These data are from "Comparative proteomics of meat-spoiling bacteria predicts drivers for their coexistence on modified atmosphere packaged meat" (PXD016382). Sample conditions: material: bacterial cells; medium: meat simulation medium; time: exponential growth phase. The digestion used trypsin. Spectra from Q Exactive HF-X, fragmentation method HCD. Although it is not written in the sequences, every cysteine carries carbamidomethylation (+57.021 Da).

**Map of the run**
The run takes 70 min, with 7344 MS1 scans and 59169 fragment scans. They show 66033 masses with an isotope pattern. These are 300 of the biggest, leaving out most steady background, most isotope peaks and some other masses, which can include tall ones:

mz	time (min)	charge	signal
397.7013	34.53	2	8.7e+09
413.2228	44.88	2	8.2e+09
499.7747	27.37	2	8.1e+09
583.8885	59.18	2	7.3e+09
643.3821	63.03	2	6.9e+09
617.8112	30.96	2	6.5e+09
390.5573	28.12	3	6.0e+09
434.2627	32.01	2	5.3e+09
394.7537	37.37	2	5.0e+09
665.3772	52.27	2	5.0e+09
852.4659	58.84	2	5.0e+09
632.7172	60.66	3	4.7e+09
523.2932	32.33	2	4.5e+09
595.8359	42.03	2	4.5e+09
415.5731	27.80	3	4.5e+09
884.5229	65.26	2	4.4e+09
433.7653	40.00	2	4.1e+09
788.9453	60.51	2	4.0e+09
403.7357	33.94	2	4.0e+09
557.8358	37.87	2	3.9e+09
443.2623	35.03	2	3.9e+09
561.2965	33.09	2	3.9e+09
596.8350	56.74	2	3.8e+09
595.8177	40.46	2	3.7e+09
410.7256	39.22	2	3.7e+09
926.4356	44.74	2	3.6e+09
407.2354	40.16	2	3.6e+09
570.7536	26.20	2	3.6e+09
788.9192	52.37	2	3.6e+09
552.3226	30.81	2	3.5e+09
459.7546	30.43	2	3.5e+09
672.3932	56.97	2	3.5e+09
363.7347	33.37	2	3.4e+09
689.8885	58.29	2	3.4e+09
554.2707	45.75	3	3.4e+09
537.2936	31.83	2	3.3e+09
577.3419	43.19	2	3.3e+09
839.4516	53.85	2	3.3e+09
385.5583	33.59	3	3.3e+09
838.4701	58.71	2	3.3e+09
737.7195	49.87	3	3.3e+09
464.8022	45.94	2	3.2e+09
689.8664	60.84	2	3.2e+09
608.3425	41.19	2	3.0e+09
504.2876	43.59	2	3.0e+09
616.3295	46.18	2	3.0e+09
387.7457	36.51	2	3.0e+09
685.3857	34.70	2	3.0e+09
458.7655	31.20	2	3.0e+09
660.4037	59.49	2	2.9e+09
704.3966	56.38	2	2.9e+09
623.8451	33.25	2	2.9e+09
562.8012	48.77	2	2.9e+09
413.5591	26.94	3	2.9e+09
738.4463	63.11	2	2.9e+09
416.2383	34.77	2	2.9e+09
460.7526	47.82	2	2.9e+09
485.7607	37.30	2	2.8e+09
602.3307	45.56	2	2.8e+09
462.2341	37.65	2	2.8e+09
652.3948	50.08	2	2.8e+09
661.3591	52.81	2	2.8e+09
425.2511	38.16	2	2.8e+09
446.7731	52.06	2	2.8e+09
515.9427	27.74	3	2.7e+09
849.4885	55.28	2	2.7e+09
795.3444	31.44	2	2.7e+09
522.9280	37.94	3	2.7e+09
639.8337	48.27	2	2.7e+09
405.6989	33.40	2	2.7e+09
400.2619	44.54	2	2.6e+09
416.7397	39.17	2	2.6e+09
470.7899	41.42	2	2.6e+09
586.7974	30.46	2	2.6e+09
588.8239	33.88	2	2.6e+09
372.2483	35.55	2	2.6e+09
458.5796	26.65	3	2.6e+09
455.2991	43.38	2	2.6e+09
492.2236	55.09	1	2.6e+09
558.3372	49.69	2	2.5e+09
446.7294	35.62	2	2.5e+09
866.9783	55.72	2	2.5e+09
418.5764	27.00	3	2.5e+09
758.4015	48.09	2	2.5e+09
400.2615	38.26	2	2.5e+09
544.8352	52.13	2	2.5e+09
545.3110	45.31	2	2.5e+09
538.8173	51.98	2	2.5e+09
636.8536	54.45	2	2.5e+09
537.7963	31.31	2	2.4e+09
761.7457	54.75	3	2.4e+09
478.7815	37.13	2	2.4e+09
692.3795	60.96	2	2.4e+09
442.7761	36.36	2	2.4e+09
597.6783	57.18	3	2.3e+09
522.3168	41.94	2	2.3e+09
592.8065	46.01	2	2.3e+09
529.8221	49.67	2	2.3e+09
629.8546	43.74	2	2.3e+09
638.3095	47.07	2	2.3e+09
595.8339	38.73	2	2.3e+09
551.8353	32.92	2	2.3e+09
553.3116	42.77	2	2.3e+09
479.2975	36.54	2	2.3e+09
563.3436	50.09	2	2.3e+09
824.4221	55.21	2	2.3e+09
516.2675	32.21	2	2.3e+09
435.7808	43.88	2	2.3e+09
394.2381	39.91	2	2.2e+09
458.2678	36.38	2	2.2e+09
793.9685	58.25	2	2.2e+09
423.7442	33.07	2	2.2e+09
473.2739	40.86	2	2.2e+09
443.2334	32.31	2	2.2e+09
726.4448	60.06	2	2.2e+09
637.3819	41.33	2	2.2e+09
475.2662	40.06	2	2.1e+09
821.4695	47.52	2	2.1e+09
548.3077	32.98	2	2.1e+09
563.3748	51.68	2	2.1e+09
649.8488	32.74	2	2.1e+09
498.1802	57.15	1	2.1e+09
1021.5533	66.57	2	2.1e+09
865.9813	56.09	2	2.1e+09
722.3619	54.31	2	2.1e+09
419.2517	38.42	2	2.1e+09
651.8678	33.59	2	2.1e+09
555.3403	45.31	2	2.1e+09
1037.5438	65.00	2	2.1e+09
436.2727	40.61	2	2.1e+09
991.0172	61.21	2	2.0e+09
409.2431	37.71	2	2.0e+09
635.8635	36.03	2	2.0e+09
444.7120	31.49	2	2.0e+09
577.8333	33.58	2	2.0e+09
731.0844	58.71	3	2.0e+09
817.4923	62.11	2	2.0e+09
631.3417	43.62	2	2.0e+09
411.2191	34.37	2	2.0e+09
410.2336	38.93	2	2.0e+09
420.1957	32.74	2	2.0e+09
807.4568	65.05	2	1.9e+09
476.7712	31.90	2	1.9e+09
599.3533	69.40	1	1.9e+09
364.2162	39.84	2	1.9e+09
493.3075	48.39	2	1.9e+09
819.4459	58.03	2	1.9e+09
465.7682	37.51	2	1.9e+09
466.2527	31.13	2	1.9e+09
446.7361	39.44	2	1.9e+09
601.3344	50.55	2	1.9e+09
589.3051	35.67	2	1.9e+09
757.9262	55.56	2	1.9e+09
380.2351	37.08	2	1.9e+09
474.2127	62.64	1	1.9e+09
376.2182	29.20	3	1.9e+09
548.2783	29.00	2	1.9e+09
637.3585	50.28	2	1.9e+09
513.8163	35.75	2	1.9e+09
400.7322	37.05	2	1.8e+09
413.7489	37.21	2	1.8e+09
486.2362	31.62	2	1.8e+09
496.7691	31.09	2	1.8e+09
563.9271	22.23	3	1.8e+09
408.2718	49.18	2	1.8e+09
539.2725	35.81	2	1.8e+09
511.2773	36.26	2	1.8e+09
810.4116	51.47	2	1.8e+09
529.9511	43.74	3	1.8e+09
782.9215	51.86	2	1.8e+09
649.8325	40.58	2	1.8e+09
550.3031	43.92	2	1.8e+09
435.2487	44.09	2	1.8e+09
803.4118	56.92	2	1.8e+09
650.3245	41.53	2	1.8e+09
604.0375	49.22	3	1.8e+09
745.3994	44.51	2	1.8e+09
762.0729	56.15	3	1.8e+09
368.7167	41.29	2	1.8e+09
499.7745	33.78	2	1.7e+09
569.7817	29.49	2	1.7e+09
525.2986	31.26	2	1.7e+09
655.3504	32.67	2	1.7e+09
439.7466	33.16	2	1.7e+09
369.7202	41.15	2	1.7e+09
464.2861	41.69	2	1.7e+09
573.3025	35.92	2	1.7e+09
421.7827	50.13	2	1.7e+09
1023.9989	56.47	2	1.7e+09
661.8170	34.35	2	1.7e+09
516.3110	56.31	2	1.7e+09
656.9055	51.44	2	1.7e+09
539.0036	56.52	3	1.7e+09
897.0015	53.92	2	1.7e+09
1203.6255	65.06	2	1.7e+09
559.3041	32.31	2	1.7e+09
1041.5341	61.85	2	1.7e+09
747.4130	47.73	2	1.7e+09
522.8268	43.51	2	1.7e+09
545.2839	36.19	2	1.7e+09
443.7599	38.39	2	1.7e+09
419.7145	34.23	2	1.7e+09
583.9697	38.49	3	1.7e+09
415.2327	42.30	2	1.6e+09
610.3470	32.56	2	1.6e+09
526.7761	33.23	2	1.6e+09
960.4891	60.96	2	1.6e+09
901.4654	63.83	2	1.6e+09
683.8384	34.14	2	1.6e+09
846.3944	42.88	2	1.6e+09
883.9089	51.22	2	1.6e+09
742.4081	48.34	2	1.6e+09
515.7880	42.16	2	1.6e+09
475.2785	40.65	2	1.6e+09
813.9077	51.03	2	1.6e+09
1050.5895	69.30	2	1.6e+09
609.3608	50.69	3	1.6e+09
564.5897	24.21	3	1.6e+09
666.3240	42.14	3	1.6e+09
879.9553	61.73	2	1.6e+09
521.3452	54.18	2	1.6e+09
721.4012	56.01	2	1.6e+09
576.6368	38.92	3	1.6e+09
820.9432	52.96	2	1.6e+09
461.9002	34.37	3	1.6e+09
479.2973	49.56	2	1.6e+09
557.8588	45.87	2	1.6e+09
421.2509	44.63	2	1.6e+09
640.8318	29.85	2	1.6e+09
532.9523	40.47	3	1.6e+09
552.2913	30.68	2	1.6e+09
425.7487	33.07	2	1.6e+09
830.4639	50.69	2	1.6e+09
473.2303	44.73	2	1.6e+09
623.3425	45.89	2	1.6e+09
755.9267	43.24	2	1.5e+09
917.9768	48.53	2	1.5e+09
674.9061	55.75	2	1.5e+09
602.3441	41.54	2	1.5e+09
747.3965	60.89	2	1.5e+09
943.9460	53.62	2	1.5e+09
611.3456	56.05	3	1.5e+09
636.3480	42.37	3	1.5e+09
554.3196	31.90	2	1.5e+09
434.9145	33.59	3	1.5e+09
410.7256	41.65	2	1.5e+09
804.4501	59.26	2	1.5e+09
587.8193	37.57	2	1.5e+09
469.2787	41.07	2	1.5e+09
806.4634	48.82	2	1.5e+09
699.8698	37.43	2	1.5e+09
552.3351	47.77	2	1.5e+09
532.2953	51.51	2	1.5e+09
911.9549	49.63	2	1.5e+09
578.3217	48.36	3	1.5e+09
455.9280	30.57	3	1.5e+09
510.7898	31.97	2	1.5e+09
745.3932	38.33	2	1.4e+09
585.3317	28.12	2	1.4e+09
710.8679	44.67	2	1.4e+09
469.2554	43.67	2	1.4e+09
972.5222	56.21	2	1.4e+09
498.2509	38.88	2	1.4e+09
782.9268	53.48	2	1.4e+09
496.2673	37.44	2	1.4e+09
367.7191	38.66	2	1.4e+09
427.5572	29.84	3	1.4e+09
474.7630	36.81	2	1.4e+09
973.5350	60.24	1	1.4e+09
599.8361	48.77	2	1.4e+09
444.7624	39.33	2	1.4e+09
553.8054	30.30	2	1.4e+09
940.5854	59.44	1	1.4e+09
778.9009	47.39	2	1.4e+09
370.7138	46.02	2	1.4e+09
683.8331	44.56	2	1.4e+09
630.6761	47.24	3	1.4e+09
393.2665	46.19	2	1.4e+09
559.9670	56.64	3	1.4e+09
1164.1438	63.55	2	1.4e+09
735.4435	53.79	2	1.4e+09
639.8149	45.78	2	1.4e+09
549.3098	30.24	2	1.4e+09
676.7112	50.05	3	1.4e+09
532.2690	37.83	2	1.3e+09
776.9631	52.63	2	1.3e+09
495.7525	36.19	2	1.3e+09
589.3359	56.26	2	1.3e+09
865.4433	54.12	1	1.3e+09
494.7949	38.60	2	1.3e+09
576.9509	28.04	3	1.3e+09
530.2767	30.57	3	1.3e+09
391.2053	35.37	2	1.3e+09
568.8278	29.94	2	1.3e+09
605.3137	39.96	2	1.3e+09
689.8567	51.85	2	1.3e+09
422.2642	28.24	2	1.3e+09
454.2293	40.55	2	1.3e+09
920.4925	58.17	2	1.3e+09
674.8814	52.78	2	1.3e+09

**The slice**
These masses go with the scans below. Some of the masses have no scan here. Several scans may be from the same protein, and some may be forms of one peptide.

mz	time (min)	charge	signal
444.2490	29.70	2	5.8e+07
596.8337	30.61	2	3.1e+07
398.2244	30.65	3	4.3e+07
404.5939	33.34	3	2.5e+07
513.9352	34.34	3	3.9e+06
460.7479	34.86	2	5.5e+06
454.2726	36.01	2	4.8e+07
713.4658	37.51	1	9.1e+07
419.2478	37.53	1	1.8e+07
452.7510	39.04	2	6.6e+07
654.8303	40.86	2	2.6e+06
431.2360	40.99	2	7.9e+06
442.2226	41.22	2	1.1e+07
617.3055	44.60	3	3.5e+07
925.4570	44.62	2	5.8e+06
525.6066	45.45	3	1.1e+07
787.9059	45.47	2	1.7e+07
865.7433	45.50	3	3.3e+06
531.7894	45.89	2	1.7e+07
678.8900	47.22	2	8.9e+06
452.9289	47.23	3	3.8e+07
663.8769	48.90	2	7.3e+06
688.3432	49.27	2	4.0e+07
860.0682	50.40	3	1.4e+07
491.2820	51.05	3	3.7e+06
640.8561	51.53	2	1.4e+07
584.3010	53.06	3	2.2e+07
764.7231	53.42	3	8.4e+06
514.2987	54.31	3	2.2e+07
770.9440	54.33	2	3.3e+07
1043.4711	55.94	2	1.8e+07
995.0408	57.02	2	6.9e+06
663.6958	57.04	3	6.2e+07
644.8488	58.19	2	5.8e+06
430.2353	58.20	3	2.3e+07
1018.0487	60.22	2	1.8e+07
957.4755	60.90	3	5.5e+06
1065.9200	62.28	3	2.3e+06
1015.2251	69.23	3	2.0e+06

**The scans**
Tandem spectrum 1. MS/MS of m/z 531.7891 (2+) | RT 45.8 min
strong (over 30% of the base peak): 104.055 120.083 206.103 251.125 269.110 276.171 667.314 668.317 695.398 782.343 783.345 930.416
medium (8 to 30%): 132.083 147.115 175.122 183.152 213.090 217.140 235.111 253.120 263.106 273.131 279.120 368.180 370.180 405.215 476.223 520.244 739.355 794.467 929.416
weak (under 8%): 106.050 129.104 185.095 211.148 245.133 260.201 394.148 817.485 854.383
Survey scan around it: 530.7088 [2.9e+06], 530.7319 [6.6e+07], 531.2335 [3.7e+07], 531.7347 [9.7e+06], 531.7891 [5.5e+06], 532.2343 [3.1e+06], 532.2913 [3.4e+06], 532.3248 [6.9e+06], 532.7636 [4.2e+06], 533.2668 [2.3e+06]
Candidate peptides:
1) MHVPFIYR [90%]
Protein: Ribonuclease R (rnr, A0A1D2JW07)
Annotation:
mz,ion
104.055,imm M
120.083,imm F
175.122,y1
269.110,b2
368.180,b3
695.398,y5
794.467,y6
Likely interfering peptide: MFDFDETR (2+, m/z 530.73): y2 276.171, b2 279.120, b3 394.148, y3 405.215, y4 520.244, y5 667.314, y6 782.343, y7 929.416

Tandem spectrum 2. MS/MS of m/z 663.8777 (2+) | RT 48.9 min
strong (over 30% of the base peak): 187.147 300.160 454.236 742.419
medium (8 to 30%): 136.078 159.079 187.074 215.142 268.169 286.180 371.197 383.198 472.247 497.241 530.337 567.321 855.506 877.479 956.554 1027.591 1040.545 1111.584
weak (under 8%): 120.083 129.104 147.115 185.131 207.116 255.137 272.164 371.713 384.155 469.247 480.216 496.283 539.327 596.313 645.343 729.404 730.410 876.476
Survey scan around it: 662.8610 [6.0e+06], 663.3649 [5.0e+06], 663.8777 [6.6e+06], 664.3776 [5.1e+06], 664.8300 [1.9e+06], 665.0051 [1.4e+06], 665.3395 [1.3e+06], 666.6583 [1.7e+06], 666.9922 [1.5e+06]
Candidate peptides:
1) DALATIPN(deam)GNIVK [98%]
Protein: Putative quinone oxidoreductase (yhfP, A0A2X0QH43)
Annotation:
mz,ion
129.104,y1-H2O
147.115,y1
159.079,a2
185.131,internal AL
187.074,b2
187.147,internal TI-CO
215.142,internal TI
268.169,internal LAT-H2O
272.164,a3
286.180,internal LAT
300.160,b3
371.197,b4
371.713,y7++
383.198,internal IPN(deam)G
384.155,internal PN(deam)GN
454.236,b5-H2O
472.247,b5
497.241,internal PN(deam)GNI
530.337,y5
567.321,b6-H2O
596.313,internal PN(deam)GNIV
742.419,y7
855.506,y8
956.554,y9
1027.591,y10

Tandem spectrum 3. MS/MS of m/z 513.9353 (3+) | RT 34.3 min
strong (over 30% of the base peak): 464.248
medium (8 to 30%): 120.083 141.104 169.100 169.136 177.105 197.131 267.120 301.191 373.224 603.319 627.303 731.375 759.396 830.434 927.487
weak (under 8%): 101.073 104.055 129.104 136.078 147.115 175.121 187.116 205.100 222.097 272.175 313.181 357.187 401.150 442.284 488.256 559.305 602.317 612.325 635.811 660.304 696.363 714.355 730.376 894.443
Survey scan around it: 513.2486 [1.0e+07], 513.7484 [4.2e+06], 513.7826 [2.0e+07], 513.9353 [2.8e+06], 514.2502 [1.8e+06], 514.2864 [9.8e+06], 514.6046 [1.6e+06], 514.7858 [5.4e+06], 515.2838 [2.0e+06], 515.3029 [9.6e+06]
Candidate peptides:
1) LGVDM(ox)VNVHAAGGQR [90%]
Protein: Orotidine 5'-phosphate decarboxylase (pyrF, A0A1D2LDZ6)
Annotation:
mz,ion
101.073,imm Q
104.055,imm M
175.121,y1
559.305,y6
627.303,y12-NH3++
635.811,y12++
696.363,y7

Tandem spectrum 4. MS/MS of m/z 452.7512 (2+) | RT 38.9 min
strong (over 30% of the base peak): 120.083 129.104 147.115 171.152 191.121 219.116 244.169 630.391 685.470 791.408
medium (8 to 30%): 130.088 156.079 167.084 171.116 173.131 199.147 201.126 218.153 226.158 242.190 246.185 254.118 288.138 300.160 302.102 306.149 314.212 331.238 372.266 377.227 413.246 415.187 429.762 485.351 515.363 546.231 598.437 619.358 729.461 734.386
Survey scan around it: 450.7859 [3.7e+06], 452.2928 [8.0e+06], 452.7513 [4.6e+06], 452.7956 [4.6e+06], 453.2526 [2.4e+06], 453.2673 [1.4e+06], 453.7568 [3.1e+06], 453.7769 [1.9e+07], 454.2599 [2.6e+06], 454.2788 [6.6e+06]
Candidate peptides:
1) IGDEIMVK [99%]
Protein: Ribonuclease R (rnr, A0A1D2JW07)
Annotation:
mz,ion
129.104,y1-H2O
130.088,y1-NH3
147.115,y1
171.116,b2
246.185,y2
377.227,y3
415.187,b4
619.358,y5
734.386,y6
791.408,y7

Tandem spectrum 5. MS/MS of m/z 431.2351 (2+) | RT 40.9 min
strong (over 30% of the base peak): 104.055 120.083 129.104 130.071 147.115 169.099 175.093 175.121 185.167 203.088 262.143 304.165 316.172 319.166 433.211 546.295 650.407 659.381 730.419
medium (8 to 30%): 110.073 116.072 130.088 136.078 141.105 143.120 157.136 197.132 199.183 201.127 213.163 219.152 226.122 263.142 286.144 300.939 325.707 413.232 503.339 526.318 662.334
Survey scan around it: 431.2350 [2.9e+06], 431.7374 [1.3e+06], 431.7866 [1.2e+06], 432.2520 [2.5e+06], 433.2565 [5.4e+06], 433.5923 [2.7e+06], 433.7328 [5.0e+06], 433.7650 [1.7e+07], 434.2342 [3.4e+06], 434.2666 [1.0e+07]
Candidate peptides:
1) MALLEER [99%]
Protein: Uncharacterized protein (BTBSAS_140020, A0A2X0Q903)
Annotation:
mz,ion
104.055,imm M
175.093,a2
175.121,y1
203.088,b2
304.165,y2
316.172,b3
433.211,y3
546.295,y4
659.381,y5
730.419,y6

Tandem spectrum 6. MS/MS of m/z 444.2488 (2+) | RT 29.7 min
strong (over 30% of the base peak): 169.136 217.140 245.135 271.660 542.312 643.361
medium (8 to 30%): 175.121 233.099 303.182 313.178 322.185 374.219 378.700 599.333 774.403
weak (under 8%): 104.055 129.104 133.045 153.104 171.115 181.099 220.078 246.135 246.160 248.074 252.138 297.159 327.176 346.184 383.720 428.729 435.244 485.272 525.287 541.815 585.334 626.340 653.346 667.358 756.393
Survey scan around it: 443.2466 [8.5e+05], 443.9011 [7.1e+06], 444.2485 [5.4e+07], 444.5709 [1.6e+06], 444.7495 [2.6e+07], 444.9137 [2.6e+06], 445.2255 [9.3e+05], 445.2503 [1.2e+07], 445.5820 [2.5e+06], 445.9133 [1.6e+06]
Candidate peptides:
1) IMTPAQAR [99%]
Protein: Orotidine 5'-phosphate decarboxylase (pyrF, A0A1D2LDZ6)
Annotation:
mz,ion
104.055,imm M
175.121,y1
217.140,a2
233.099,internal MT
245.135,b2
246.160,y2
271.660,y5++
297.159,internal PAQ
313.178,y6-H2O++
322.185,y6++
346.184,b3
374.219,y3
378.700,y7-H2O++
435.244,p-H2O++
525.287,y5-NH3
542.312,y5
626.340,y6-NH3
643.361,y6
756.393,y7-H2O
774.403,y7

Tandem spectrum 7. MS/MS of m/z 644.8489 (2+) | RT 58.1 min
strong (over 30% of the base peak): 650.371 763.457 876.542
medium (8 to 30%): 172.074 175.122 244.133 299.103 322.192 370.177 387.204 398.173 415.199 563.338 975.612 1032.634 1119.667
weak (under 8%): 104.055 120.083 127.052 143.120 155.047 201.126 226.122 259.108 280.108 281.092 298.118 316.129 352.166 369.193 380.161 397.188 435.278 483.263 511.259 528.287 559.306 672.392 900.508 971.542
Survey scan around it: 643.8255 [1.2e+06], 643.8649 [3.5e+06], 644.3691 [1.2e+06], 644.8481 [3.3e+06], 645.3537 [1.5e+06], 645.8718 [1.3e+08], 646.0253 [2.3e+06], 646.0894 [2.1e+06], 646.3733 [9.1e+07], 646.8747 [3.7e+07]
Candidate peptides:
1) VSMADLLGAFHK [90%]
Protein: Segregation and condensation protein A (scpA, A0A1D2KAI0)
Annotation:
mz,ion
104.055,imm M
120.083,imm F
559.306,y5
672.392,y6
900.508,y8
971.542,y9

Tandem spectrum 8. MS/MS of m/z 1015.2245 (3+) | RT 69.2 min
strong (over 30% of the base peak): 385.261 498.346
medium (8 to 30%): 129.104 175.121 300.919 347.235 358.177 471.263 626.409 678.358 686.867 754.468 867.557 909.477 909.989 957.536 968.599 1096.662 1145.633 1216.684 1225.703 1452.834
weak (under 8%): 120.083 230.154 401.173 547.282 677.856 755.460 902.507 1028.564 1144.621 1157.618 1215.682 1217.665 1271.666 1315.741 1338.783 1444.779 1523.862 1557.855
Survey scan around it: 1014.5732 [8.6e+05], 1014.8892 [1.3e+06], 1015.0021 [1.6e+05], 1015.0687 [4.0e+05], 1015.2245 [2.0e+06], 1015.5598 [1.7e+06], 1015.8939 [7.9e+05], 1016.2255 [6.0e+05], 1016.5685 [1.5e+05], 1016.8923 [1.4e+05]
Candidate peptides:
1) TDTTKPVTIAENTFANLEQTLQQLPIR as its M+1 isotope [99%]
Protein: Uncharacterized protein (BTBSAS_70009, A0A1D2K0U4)
Annotation:
mz,ion
120.083,imm F
175.121,y1
230.154,internal TK
385.261,y3
401.173,b4-H2O
471.263,internal QTLQ
498.346,y4
547.282,b5
626.409,y5
677.856,b13-H2O++
678.358,b13-H2O++ isotope
686.867,b13++
754.468,y6
867.557,y7
909.477,b17++
957.536,b9
968.599,y8
1028.564,b10
1096.662,y9
1157.618,b11
1225.703,y10
1271.666,b12
1338.783,y11
1452.834,y12
1523.862,y13

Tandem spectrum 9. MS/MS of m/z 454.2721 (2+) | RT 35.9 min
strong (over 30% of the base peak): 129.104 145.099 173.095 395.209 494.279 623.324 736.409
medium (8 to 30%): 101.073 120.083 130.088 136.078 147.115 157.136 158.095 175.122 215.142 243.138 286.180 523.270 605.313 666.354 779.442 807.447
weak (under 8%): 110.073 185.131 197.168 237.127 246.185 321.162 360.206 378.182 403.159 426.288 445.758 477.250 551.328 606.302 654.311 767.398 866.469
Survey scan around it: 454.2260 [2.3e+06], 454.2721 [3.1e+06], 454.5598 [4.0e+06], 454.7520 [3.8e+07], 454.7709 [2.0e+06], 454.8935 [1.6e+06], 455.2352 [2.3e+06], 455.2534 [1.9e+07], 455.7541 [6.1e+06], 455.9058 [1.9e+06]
Candidate peptides:
1) KIDFSAVK [90%]
Protein: Ribonuclease R (rnr, A0A1D2JW07)
Annotation:
mz,ion
120.083,imm F
129.104,y1-H2O
130.088,y1-NH3
147.115,y1
246.185,y2
445.758,p-NH3++
551.328,y5
666.354,y6
779.442,y7
Likely interfering peptide: TAIEVGYR (2+, m/z 454.75): b2 173.095, y1 175.122, b3 286.180, y3 395.209, y4 494.279, y5 623.324, y6 736.409, y7 807.447

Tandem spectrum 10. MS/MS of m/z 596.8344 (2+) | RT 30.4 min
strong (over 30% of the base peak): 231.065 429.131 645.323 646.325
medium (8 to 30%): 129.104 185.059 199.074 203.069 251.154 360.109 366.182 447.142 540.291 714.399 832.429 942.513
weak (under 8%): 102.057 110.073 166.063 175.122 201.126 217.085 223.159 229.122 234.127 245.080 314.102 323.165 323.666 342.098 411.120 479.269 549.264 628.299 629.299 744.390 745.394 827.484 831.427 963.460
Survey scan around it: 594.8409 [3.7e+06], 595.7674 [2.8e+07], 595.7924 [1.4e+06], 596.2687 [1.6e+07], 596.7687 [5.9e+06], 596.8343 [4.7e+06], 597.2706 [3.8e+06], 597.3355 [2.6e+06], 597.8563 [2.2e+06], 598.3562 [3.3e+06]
Candidate peptides:
1) LHDIPNTVQR [99%]
Protein: Orotidine 5'-phosphate decarboxylase (pyrF, A0A1D2LDZ6)
Annotation:
mz,ion
110.073,imm H
175.122,y1
223.159,a2
251.154,b2
366.182,b3
479.269,b4
540.291,y9++
714.399,y6
827.484,y7
942.513,y8
Likely interfering peptide: DDESVPQNMR (2+, m/z 595.77): b2 231.065, b3 360.109, b4 447.142, y5 645.323, y6 744.390, y7 831.427

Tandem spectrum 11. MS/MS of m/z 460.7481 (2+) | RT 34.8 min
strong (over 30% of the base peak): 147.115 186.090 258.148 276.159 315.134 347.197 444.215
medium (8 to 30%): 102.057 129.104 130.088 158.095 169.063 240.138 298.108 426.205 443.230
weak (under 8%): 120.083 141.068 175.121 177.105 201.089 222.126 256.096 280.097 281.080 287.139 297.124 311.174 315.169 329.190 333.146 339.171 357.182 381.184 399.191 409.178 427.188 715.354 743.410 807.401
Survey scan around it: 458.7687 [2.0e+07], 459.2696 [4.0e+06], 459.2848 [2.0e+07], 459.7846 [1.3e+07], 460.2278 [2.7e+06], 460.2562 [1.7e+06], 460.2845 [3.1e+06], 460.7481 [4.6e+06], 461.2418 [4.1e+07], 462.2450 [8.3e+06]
Candidate peptides:
1) IGDEIM(ox)VK [90%]
Protein: Ribonuclease R (rnr, A0A1D2JW07)
Annotation:
mz,ion
130.088,y1-NH3
147.115,y1
258.148,a3
807.401,y7

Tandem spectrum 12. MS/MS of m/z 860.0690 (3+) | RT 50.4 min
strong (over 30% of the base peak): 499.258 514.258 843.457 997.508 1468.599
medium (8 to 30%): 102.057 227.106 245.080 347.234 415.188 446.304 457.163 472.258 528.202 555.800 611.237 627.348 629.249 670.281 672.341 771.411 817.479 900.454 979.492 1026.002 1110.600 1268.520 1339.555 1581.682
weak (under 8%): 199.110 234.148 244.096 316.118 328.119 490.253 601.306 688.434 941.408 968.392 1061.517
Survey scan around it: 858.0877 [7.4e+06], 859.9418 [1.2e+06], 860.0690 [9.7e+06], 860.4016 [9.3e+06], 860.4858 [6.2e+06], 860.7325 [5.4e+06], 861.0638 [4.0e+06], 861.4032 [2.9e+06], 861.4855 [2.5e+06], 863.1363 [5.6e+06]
Candidate peptides:
1) (pyro)-QTDEATMAHWNAELPEVAEHTSK [99%]
Protein: Ribonuclease R (rnr, A0A1D2JW07)
Annotation:
mz,ion
102.057,imm E
199.110,internal PE-CO
227.106,internal PE
234.148,y2
245.080,internal DE
316.118,internal DEA
328.119,b3
457.163,b4
472.258,y4
490.253,y9-H2O++
499.258,y9++
528.202,b5
555.800,y10++
601.306,y5
611.237,b6-H2O
629.249,b6
670.281,b12++
672.341,y6
771.411,y7
900.454,y8
968.392,b9
979.492,y9-H2O
997.508,y9
1026.002,y18++
1061.517,y19++
1110.600,y10
1268.520,b11
1339.555,b12
1468.599,b13
1581.682,b14

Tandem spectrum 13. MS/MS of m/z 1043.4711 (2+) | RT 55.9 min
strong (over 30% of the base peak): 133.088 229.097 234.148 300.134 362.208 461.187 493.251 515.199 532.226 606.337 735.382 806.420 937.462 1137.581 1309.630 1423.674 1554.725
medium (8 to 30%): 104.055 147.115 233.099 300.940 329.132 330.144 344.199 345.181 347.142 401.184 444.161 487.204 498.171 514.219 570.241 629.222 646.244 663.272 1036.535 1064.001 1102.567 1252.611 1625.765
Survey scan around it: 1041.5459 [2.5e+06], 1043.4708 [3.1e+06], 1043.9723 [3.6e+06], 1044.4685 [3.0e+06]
Candidate peptides:
1) MTNNAMNGDTVMAEIMQSK [99%]
Protein: Ribonuclease R (rnr, A0A1D2JW07)
Annotation:
mz,ion
104.055,imm M
147.115,y1
229.097,internal NN
233.099,b2
234.148,y2
300.134,internal NNA
329.132,b3-H2O
330.144,internal TNN
344.199,y3-H2O
345.181,y3-NH3
347.142,b3
362.208,y3
401.184,internal TNNA
444.161,b4-NH3
461.187,b4
493.251,y4
514.219,b5-H2O
515.199,b5-NH3
532.226,b5
606.337,y5
646.244,b6-NH3
663.272,b6
735.382,y6
806.420,y7
937.462,y8
1036.535,y9
1137.581,y10
1252.611,y11
1309.630,y12
1423.674,y13
1554.725,y14
1625.765,y15

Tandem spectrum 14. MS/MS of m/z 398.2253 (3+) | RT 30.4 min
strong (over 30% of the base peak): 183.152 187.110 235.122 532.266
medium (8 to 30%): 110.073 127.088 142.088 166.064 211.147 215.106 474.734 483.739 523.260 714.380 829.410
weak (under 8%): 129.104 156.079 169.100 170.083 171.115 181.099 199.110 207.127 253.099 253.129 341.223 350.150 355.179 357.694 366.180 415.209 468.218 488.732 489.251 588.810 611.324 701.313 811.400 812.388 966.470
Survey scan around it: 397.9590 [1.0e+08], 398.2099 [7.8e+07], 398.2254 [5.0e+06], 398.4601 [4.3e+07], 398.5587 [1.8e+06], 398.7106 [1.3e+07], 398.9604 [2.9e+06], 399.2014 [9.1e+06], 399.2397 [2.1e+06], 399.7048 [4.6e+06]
Candidate peptides:
1) LHDIPNTVQR [60%]
2) other [40%]
Protein: Orotidine 5'-phosphate decarboxylase (pyrF, A0A1D2LDZ6), if the peptide is right
Annotation:
mz,ion
110.073,imm H
357.694,y6++
366.180,b3
714.380,y6

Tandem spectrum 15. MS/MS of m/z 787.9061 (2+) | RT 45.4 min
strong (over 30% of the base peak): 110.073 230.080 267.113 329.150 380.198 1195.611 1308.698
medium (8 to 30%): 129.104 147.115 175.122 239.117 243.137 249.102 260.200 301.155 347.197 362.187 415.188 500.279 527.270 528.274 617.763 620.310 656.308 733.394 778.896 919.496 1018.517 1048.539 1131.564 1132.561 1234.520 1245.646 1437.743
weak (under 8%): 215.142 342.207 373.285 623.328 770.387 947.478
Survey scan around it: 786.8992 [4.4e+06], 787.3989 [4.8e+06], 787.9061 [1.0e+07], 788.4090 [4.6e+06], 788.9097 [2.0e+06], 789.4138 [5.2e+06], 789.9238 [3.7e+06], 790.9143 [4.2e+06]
Candidate peptides:
1) HEIFESVINTTER [99%]
Protein: Ribonuclease R (rnr, A0A1D2JW07)
Annotation:
mz,ion
110.073,imm H
175.122,y1
215.142,internal EI-CO
239.117,a2
243.137,internal EI
249.102,b2-H2O
267.113,b2
362.187,b3-H2O
380.198,b3
527.270,b4
620.310,y5
656.308,b5
733.394,y6
778.896,p-H2O++
919.496,y8
1048.539,y9
1195.611,y10
1308.698,y11
1437.743,y12

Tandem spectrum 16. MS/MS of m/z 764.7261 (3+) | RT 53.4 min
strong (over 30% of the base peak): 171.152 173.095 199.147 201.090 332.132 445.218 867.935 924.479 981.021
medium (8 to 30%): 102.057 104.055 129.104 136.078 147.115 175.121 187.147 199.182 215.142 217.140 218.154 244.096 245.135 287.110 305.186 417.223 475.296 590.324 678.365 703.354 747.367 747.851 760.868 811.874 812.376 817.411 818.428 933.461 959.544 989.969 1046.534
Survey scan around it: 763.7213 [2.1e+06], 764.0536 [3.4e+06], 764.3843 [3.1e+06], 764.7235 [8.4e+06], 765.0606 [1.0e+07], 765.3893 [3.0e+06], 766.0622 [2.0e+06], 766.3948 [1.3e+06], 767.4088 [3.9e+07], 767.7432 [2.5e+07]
Candidate peptides:
1) AEMLITIDGESAKDLDDAVSAK [99%]
Protein: Ribonuclease R (rnr, A0A1D2JW07)
Annotation:
mz,ion
102.057,imm E
104.055,imm M
129.104,y1-H2O
147.115,y1
173.095,a2
187.147,internal IT-CO
201.090,b2
215.142,internal IT
217.140,internal ML-CO
218.154,y2
245.135,internal ML
305.186,y3
332.132,b3
417.223,a4
445.218,b4
475.296,y5
590.324,y6
703.354,y14++
760.868,y15++
817.411,y16++
867.935,y17++
924.479,y18++
933.461,y9
981.021,y19++
1046.534,y20++

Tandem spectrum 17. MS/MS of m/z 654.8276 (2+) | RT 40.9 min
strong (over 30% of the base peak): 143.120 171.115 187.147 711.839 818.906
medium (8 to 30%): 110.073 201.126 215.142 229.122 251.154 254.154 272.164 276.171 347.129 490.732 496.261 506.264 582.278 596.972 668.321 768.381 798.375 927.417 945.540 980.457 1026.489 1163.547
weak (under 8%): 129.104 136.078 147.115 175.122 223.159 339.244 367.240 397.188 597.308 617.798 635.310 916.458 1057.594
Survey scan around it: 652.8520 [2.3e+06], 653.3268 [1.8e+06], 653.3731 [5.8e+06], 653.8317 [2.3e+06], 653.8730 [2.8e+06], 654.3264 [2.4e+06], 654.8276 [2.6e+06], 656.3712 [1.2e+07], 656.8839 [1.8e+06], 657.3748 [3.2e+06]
Candidate peptides: no confident match

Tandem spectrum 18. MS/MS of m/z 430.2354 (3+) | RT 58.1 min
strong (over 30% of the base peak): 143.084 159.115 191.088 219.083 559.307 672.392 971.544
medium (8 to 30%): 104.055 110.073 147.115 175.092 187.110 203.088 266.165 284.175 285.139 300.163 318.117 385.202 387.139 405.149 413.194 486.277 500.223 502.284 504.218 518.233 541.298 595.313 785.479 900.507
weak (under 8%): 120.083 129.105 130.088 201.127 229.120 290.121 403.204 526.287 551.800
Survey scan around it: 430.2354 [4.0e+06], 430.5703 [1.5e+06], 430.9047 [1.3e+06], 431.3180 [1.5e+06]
Same neutral mass as scan 7, at another charge and at about the same time. Shared peaks include scan 7's y5, y6, y8 and y9.
Candidate peptides:
1) VSMADLLGAFHK [99%]
Protein: Segregation and condensation protein A (scpA, A0A1D2KAI0)
Annotation:
mz,ion
104.055,imm M
110.073,imm H
120.083,imm F
129.105,y1-H2O
130.088,y1-NH3
147.115,y1
159.115,a2
175.092,internal MA-CO
187.110,b2
191.088,internal SM-CO
201.127,internal DL-CO
203.088,internal MA
219.083,internal SM
229.120,internal DL
266.165,y2-H2O
284.175,y2
285.139,internal FH
290.121,internal SMA
318.117,internal MAD
405.149,internal SMAD
486.277,y9++
502.284,y4
504.218,b5
551.800,y10++
559.307,y5
595.313,y11++
672.392,y6
785.479,y7
900.507,y8
971.544,y9

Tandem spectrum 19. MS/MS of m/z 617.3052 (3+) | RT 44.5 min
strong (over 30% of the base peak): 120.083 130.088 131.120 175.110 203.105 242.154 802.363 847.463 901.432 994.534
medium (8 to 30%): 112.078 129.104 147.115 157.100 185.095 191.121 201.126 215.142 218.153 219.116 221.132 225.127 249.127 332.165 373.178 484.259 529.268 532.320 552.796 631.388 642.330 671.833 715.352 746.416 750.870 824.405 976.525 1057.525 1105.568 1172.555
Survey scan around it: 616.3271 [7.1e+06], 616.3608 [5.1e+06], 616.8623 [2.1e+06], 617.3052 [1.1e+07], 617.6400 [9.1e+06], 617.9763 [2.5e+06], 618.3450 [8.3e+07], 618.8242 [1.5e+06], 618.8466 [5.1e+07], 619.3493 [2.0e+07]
Candidate peptides:
1) TTFASGLDGVVCSAHEAK [99%]
Protein: Orotidine 5'-phosphate decarboxylase (pyrF, A0A1D2LDZ6)
Annotation:
mz,ion
120.083,imm F
129.104,y1-H2O
130.088,y1-NH3
147.115,y1
157.100,internal GV
175.110,a2
185.095,b2-H2O
191.121,internal FA-CO
201.126,y2-NH3
203.105,b2
218.153,y2
219.116,internal FA
221.132,internal TF-CO
249.127,internal TF
332.165,b3-H2O
373.178,internal SGLD
484.259,y4
529.268,y10++
642.330,y6
671.833,y13++
715.352,y14++
750.870,y15++
802.363,y7
824.405,y16++
901.432,y8
1057.525,y10
1172.555,y11

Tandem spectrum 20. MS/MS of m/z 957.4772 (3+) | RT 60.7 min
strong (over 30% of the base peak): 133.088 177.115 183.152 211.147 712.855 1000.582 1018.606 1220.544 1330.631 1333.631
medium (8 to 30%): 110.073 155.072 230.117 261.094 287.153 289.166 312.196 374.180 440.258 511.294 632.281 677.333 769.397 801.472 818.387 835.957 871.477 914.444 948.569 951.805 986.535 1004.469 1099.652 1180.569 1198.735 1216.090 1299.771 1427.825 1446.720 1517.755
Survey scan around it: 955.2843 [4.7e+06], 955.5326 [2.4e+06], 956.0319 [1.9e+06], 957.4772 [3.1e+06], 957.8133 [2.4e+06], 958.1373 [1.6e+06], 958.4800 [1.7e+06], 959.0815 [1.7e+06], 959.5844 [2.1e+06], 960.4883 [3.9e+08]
Candidate peptides:
1) PITQADDAVAAYHAILSEWSVNNDNR [90%]
Protein: Orotidine 5'-phosphate decarboxylase (pyrF, A0A1D2LDZ6)
Annotation:
mz,ion
110.073,imm H
183.152,a2
211.147,b2
230.117,internal TQ
289.166,y2
312.196,b3
440.258,b4
511.294,b5
632.281,y5
677.333,b13++
712.855,b14++
769.397,b15++
818.387,y7
951.805,p-NH3+++
1004.469,y8
1180.569,y21++
1216.090,y22++
1220.544,y10
1330.631,y24++
1333.631,y11
1446.720,y12
1517.755,y13

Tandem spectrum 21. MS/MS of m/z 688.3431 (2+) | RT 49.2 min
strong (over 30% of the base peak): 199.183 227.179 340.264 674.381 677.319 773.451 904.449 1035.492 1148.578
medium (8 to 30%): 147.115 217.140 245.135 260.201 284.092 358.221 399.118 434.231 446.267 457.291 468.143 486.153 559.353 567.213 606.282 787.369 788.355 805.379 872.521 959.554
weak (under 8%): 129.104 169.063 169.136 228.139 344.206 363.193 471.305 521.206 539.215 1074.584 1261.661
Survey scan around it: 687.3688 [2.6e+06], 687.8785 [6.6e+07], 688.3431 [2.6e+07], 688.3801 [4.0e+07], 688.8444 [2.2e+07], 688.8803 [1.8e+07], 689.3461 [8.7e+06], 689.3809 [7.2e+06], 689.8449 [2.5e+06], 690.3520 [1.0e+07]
Candidate peptides:
1) EGDDSVVDLGELK [99%]
Protein: Ribonuclease R (rnr, A0A1D2JW07)
Annotation:
mz,ion
129.104,y1-H2O
147.115,y1
169.063,b2-H2O
260.201,y2
284.092,b3-H2O
399.118,b4-H2O
446.267,y4
486.153,b5-H2O
559.353,y5
674.381,y6
773.451,y7
872.521,y8
959.554,y9
1074.584,y10
Likely interfering peptide: ILLMVQAGDATDK (2+, m/z 687.88): b2 227.179, b3 340.264, y3 363.193, y4 434.231, b4 471.305, y6 606.282, y7 677.319, y8 805.379, y9 904.449, y10 1035.492, y11 1148.578, y12 1261.661

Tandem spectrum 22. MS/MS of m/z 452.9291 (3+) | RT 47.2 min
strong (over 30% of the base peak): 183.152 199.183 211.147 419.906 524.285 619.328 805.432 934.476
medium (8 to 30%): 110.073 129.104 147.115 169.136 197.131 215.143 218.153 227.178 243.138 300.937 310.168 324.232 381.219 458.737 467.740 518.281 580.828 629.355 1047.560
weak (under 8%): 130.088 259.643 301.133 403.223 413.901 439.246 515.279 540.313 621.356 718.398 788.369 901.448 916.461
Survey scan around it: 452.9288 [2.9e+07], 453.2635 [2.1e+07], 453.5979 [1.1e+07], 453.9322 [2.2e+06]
Candidate peptides:
1) VPLLESVTHYAK [99%]
Protein: Orotidine 5'-phosphate decarboxylase (pyrF, A0A1D2LDZ6)
Annotation:
mz,ion
110.073,imm H
129.104,y1-H2O
130.088,y1-NH3
147.115,y1
169.136,a2
183.152,internal PL-CO
197.131,b2
199.183,internal LL-CO
211.147,internal PL
215.143,internal LE-CO
218.153,y2
227.178,internal LL
243.138,internal LE
259.643,y4++
301.133,internal HY
310.168,y5++
324.232,internal PLL
381.219,y3
403.223,y7++
419.906,y11+++
458.737,y8-H2O++
467.740,y8++
515.279,y9-H2O++
518.281,y4
524.285,y9++
540.313,internal PLLES
580.828,y10++
619.328,y5
629.355,y11++
718.398,y6
805.432,y7
916.461,y8-H2O
934.476,y8
1047.560,y9

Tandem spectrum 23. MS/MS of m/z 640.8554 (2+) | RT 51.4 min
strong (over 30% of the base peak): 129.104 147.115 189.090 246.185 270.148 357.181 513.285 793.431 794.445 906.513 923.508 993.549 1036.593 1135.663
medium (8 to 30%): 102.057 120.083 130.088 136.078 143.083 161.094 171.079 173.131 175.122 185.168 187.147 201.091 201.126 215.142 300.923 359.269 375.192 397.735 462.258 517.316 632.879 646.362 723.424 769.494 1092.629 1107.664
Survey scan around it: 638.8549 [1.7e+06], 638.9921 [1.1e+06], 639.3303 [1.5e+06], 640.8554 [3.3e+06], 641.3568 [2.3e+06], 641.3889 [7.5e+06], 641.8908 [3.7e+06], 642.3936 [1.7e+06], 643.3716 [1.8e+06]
Candidate peptides:
1) STVSIFEQTIR [99%]
Protein: ABC transporter permease (CNY62_09915, A0A1D2LNZ6)
Annotation:
mz,ion
102.057,imm E
120.083,imm F
161.094,a2
171.079,b2-H2O
175.122,y1
189.090,b2
270.148,b3-H2O
357.181,b4-H2O
375.192,b4
517.316,y4
646.362,y5
793.431,y6
906.513,y7
993.549,y8
1092.629,y9
Likely interfering peptide: RLQDPLAELVK (2+, m/z 641.39): y1 147.115, y2 246.185, y3 359.269, b4 513.285, b6 723.424, y7 769.494, b8 923.508, b9 1036.593, b10 1135.663

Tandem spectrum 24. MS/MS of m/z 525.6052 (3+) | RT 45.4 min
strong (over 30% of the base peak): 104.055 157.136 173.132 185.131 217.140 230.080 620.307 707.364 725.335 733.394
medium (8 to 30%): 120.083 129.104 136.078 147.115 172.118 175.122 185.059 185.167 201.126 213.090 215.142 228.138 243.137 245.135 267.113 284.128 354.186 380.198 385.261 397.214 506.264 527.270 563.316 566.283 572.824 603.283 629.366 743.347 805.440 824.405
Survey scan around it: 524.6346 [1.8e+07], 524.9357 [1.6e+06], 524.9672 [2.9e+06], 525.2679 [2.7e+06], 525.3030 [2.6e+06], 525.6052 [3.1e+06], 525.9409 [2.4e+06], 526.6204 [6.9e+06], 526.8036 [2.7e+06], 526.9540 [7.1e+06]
The same neutral mass as scan 15, in a different charge state and at about the same time. Recurring here: scan 15's b2, b3, b4, y1, y5 and y6.
Candidate peptides:
1) HEIFESVINTTER [99%]
Protein: Ribonuclease R (rnr, A0A1D2JW07)
Annotation:
mz,ion
120.083,imm F
175.122,y1
267.113,b2
380.198,b3
506.264,y4
527.270,b4
603.283,y5-NH3
620.307,y5
725.335,b6-H2O
733.394,y6
743.347,b6
824.405,b7-H2O

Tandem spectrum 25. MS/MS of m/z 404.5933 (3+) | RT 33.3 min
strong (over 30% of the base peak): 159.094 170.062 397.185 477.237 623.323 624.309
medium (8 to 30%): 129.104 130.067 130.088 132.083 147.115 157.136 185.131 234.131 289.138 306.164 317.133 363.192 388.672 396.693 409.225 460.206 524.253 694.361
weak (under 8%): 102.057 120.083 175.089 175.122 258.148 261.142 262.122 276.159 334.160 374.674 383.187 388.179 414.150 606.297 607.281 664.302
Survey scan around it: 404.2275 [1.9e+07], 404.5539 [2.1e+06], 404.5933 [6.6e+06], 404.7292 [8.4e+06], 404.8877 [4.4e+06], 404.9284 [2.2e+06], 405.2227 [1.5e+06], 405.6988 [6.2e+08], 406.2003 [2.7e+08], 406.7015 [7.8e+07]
Candidate peptides:
1) LAKPLQTTIAR [60%]
2) other [40%]
Protein: Segregation and condensation protein A (scpA, A0A1D2KAI0), if the peptide is right
Annotation:
mz,ion
157.136,a2
175.122,y1
185.131,b2

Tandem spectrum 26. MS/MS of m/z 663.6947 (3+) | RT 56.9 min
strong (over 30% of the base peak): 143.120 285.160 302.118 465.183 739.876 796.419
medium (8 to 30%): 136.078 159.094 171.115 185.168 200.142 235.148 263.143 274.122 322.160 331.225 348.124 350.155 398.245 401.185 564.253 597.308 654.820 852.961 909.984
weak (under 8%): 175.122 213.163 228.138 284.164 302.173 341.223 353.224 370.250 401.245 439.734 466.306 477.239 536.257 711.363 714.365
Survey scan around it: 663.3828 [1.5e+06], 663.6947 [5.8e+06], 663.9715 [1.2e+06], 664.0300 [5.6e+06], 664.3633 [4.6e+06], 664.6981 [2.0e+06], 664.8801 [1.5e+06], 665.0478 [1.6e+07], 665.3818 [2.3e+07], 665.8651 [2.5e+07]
Candidate peptides:
1) GINLLGIDSVEFPSTDRR [99%]
Protein: Putative quinone oxidoreductase (yhfP, A0A2X0QH43)
Annotation:
mz,ion
143.120,a2
171.115,b2
175.122,y1
200.142,internal IN-CO
228.138,internal IN
285.160,b3
331.225,y2
341.223,internal INL
370.250,a4
398.245,b4
439.734,y7++
597.308,y10++
654.820,y11++
711.363,y12++
714.365,y6-NH3
739.876,y13++
796.419,y14++
852.961,y15++
909.984,y16++

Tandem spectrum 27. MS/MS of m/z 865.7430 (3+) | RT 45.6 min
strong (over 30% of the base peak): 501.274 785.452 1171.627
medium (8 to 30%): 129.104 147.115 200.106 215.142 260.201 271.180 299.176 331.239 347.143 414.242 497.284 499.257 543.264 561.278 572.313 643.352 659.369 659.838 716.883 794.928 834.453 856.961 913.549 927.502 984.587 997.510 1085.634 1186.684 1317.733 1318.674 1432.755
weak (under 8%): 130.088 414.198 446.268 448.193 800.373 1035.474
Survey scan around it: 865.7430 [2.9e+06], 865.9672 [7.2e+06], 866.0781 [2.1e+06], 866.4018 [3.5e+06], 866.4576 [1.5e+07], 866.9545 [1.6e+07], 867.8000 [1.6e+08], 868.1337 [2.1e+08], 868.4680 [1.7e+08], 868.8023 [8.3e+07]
Candidate peptides:
1) QTDEATMAHWNAELPEVAEHTSK [60%]
2) other [40%]
Protein: Ribonuclease R (rnr, A0A1D2JW07), if the peptide is right
Annotation:
mz,ion
130.088,y1-NH3
147.115,y1
499.257,y9++
997.510,y9

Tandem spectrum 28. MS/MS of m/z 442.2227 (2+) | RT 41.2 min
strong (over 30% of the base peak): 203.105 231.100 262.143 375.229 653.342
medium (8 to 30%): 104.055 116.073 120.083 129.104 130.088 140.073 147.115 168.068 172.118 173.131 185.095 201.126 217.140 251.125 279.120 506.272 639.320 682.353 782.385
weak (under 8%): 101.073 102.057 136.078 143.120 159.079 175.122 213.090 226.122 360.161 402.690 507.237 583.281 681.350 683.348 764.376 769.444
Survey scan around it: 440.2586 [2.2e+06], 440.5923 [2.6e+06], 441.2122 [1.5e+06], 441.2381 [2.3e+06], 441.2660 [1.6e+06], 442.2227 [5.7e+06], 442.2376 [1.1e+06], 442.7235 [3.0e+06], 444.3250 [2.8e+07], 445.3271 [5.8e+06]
Candidate peptides:
1) TEFMLDK [99%]
Protein: Ribonuclease R (rnr, A0A1D2JW07)
Annotation:
mz,ion
102.057,imm E
104.055,imm M
120.083,imm F
129.104,y1-H2O
130.088,y1-NH3
147.115,y1
203.105,a2
213.090,b2-H2O
231.100,b2
251.125,internal FM-CO
262.143,y2
279.120,internal FM
360.161,b3-H2O
375.229,y3
506.272,y4
507.237,internal FMLD
653.342,y5
764.376,y6-H2O
782.385,y6

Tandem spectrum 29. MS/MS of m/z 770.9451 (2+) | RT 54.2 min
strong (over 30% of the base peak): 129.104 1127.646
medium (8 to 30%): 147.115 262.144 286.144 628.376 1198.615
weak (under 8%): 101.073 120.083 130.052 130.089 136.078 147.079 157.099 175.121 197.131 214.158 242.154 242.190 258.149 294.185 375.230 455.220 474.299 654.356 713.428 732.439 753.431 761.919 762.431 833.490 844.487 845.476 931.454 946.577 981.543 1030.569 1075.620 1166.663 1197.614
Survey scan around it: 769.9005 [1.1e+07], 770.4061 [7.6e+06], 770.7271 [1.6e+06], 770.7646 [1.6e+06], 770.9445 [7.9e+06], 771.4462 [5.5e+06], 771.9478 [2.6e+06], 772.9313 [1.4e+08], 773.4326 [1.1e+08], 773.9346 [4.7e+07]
Candidate peptides:
1) DGLKPSVLQEVLDK [99%]
Protein: Ribonuclease R (rnr, A0A1D2JW07)
Annotation:
mz,ion
101.073,imm Q
129.104,y1-H2O
130.089,y1-NH3
147.115,y1
258.149,a3
262.144,y2
286.144,b3
375.230,y3
474.299,y4
628.376,y11++
654.356,internal PSVLQE
713.428,y13++
762.431,p-NH3++
844.487,y7
1127.646,y10
1166.663,b11

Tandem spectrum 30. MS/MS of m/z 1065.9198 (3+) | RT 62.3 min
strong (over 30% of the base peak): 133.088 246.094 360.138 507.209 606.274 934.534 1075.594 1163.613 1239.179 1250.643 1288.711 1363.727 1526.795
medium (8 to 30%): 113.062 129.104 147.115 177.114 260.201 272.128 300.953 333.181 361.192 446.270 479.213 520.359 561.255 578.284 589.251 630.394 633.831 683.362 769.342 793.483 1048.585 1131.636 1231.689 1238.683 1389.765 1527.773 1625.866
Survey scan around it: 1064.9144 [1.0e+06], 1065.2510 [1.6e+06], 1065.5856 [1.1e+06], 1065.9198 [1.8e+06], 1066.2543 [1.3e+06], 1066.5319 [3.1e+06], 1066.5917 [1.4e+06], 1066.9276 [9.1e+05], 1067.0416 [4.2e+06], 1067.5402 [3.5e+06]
Candidate peptides:
1) LEANGLKPEQGEVLVTGATGGVGSMAVALLADK [90%]
Protein: Putative quinone oxidoreductase (yhfP, A0A2X0QH43)
Annotation:
mz,ion
129.104,y1-H2O
147.115,y1
333.181,y3
446.270,y4
630.394,y6
633.831,b12++
683.362,b13++
1075.594,y11
1231.689,y13
1288.711,y14
1389.765,y15

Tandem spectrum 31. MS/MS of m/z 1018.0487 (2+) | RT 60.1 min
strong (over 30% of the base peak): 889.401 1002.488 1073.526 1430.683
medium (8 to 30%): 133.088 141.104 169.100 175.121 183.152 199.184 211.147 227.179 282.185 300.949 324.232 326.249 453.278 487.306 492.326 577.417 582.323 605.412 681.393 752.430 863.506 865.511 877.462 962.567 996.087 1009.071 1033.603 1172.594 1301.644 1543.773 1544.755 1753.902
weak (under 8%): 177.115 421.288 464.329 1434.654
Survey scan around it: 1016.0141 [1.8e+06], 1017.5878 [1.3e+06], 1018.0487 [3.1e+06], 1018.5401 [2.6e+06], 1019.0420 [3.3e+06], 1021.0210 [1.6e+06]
Candidate peptides:
1) APLPLIEEVALPETEEER [99%]
Protein: Segregation and condensation protein A (scpA, A0A1D2KAI0)
Annotation:
mz,ion
141.104,a2
169.100,b2
175.121,y1
183.152,internal PL-CO
199.184,internal LI-CO
211.147,internal PL
227.179,internal LI
282.185,b3
324.232,internal LPL
421.288,internal PLPL
453.278,internal PLIE
464.329,a5
492.326,b5
577.417,a6
582.323,internal PLIEE
605.412,b6
681.393,internal PLIEEV
863.506,b8
877.462,y15++
889.401,y7
962.567,b9
1002.488,y8
1033.603,b10
1073.526,y9
1172.594,y10
1301.644,y11
1430.683,y12
1543.773,y13
1753.902,y15

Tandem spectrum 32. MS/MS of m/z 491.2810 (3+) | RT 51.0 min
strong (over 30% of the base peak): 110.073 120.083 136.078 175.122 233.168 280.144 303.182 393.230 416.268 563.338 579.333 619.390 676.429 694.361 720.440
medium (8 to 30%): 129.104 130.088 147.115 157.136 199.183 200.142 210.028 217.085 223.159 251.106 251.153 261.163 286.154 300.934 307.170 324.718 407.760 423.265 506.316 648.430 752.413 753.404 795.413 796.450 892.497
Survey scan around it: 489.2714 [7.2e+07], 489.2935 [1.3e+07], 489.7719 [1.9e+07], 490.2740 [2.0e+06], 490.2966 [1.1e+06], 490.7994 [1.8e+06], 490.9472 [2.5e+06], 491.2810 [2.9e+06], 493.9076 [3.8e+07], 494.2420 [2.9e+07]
Candidate peptides:
1) AAHILGLTDYLQR as its M+1 isotope [99%]
Protein: a variant or close relative of Multiple sugar-binding transporter ATP-binding protein (msmX, A0A1D2L625)
Annotation:
mz,ion
110.073,imm H
136.078,imm Y
175.122,y1
217.085,internal TD
223.159,internal HI-CO
251.153,internal HI
280.144,b3
286.154,y2-NH3
303.182,y2
393.230,b4
416.268,y3
506.316,b5
563.338,b6
579.333,y4
648.430,a7
676.429,b7
694.361,y5
795.413,y6
892.497,b9

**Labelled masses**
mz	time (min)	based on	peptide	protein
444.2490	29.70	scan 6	IMTPAQAR	pyrF
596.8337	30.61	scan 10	LHDIPNTVQR	pyrF
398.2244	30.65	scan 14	LHDIPNTVQR (uncertain)	pyrF, if the peptide is right
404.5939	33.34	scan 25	LAKPLQTTIAR (uncertain)	scpA, if the peptide is right
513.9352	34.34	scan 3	LGVDM(ox)VNVHAAGGQR	pyrF
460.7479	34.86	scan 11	IGDEIM(ox)VK	rnr
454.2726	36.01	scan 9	KIDFSAVK	rnr
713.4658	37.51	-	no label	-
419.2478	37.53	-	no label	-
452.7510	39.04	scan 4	IGDEIMVK	rnr
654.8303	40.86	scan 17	no label	-
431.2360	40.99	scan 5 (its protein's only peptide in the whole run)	MALLEER	Uncharacterized protein (A0A2X0Q903) (rests on one peptide)
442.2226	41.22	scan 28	TEFMLDK	rnr
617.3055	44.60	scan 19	TTFASGLDGVVCSAHEAK	pyrF
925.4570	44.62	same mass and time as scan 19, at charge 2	TTFASGLDGVVCSAHEAK	pyrF
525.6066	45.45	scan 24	HEIFESVINTTER	rnr
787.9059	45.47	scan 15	HEIFESVINTTER	rnr
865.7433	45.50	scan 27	QTDEATMAHWNAELPEVAEHTSK (uncertain)	rnr, if the peptide is right
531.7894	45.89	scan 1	MHVPFIYR	rnr
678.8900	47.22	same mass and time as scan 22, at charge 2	VPLLESVTHYAK	pyrF
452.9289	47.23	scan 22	VPLLESVTHYAK	pyrF
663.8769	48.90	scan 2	DALATIPN(deam)GNIVK	yhfP
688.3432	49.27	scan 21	EGDDSVVDLGELK	rnr
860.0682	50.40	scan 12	(pyro)-QTDEATMAHWNAELPEVAEHTSK	rnr
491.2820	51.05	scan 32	AAHILGLTDYLQR as its M+1 isotope	a variant or close relative of msmX
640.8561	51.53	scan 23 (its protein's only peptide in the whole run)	STVSIFEQTIR	ABC transporter permease (A0A1D2LNZ6) (rests on one peptide)
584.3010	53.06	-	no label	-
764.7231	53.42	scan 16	AEMLITIDGESAKDLDDAVSAK	rnr
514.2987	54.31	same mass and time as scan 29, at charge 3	DGLKPSVLQEVLDK	rnr
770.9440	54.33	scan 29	DGLKPSVLQEVLDK	rnr
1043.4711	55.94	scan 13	MTNNAMNGDTVMAEIMQSK	rnr
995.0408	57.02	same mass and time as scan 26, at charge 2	GINLLGIDSVEFPSTDRR	yhfP
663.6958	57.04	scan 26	GINLLGIDSVEFPSTDRR	yhfP
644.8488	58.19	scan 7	VSMADLLGAFHK	scpA
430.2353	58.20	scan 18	VSMADLLGAFHK	scpA
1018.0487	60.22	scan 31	APLPLIEEVALPETEEER	scpA
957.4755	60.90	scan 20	PITQADDAVAAYHAILSEWSVNNDNR	pyrF
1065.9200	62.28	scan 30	LEANGLKPEQGEVLVTGATGGVGSMAVALLADK	yhfP
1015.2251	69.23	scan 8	TDTTKPVTIAENTFANLEQTLQQLPIR as its M+1 isotope	Uncharacterized protein (A0A1D2K0U4)

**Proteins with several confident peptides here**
- Scans 1, 4, 9, 11, 12, 13, 15, 16, 21, 24, 28 and 29: 10 peptides of Ribonuclease R (rnr, A0A1D2JW07). These scans cover residues 103-121, 256-277, 359-371, 469-476, 505-518, 583-605, 623-629, 688-695 and 705-725 of its 788 residues. Scan 27 may belong here too.
- Scans 2, 26 and 30: 3 peptides of Putative quinone oxidoreductase (yhfP, A0A2X0QH43). These scans cover residues 47-59, 142-174 and 265-282 of its 330 residues.
- Scans 3, 6, 10, 19, 20 and 22: 6 peptides of Orotidine 5'-phosphate decarboxylase (pyrF, A0A1D2LDZ6). These scans cover residues 61-70, 78-92, 135-164, 194-201 and 213-238 of its 238 residues. Scan 14 may belong here too.
- Scans 7, 18 and 31: 2 peptides of Segregation and condensation protein A (scpA, A0A1D2KAI0). These scans cover residues 129-158 of its 247 residues. Scan 25 may belong here too.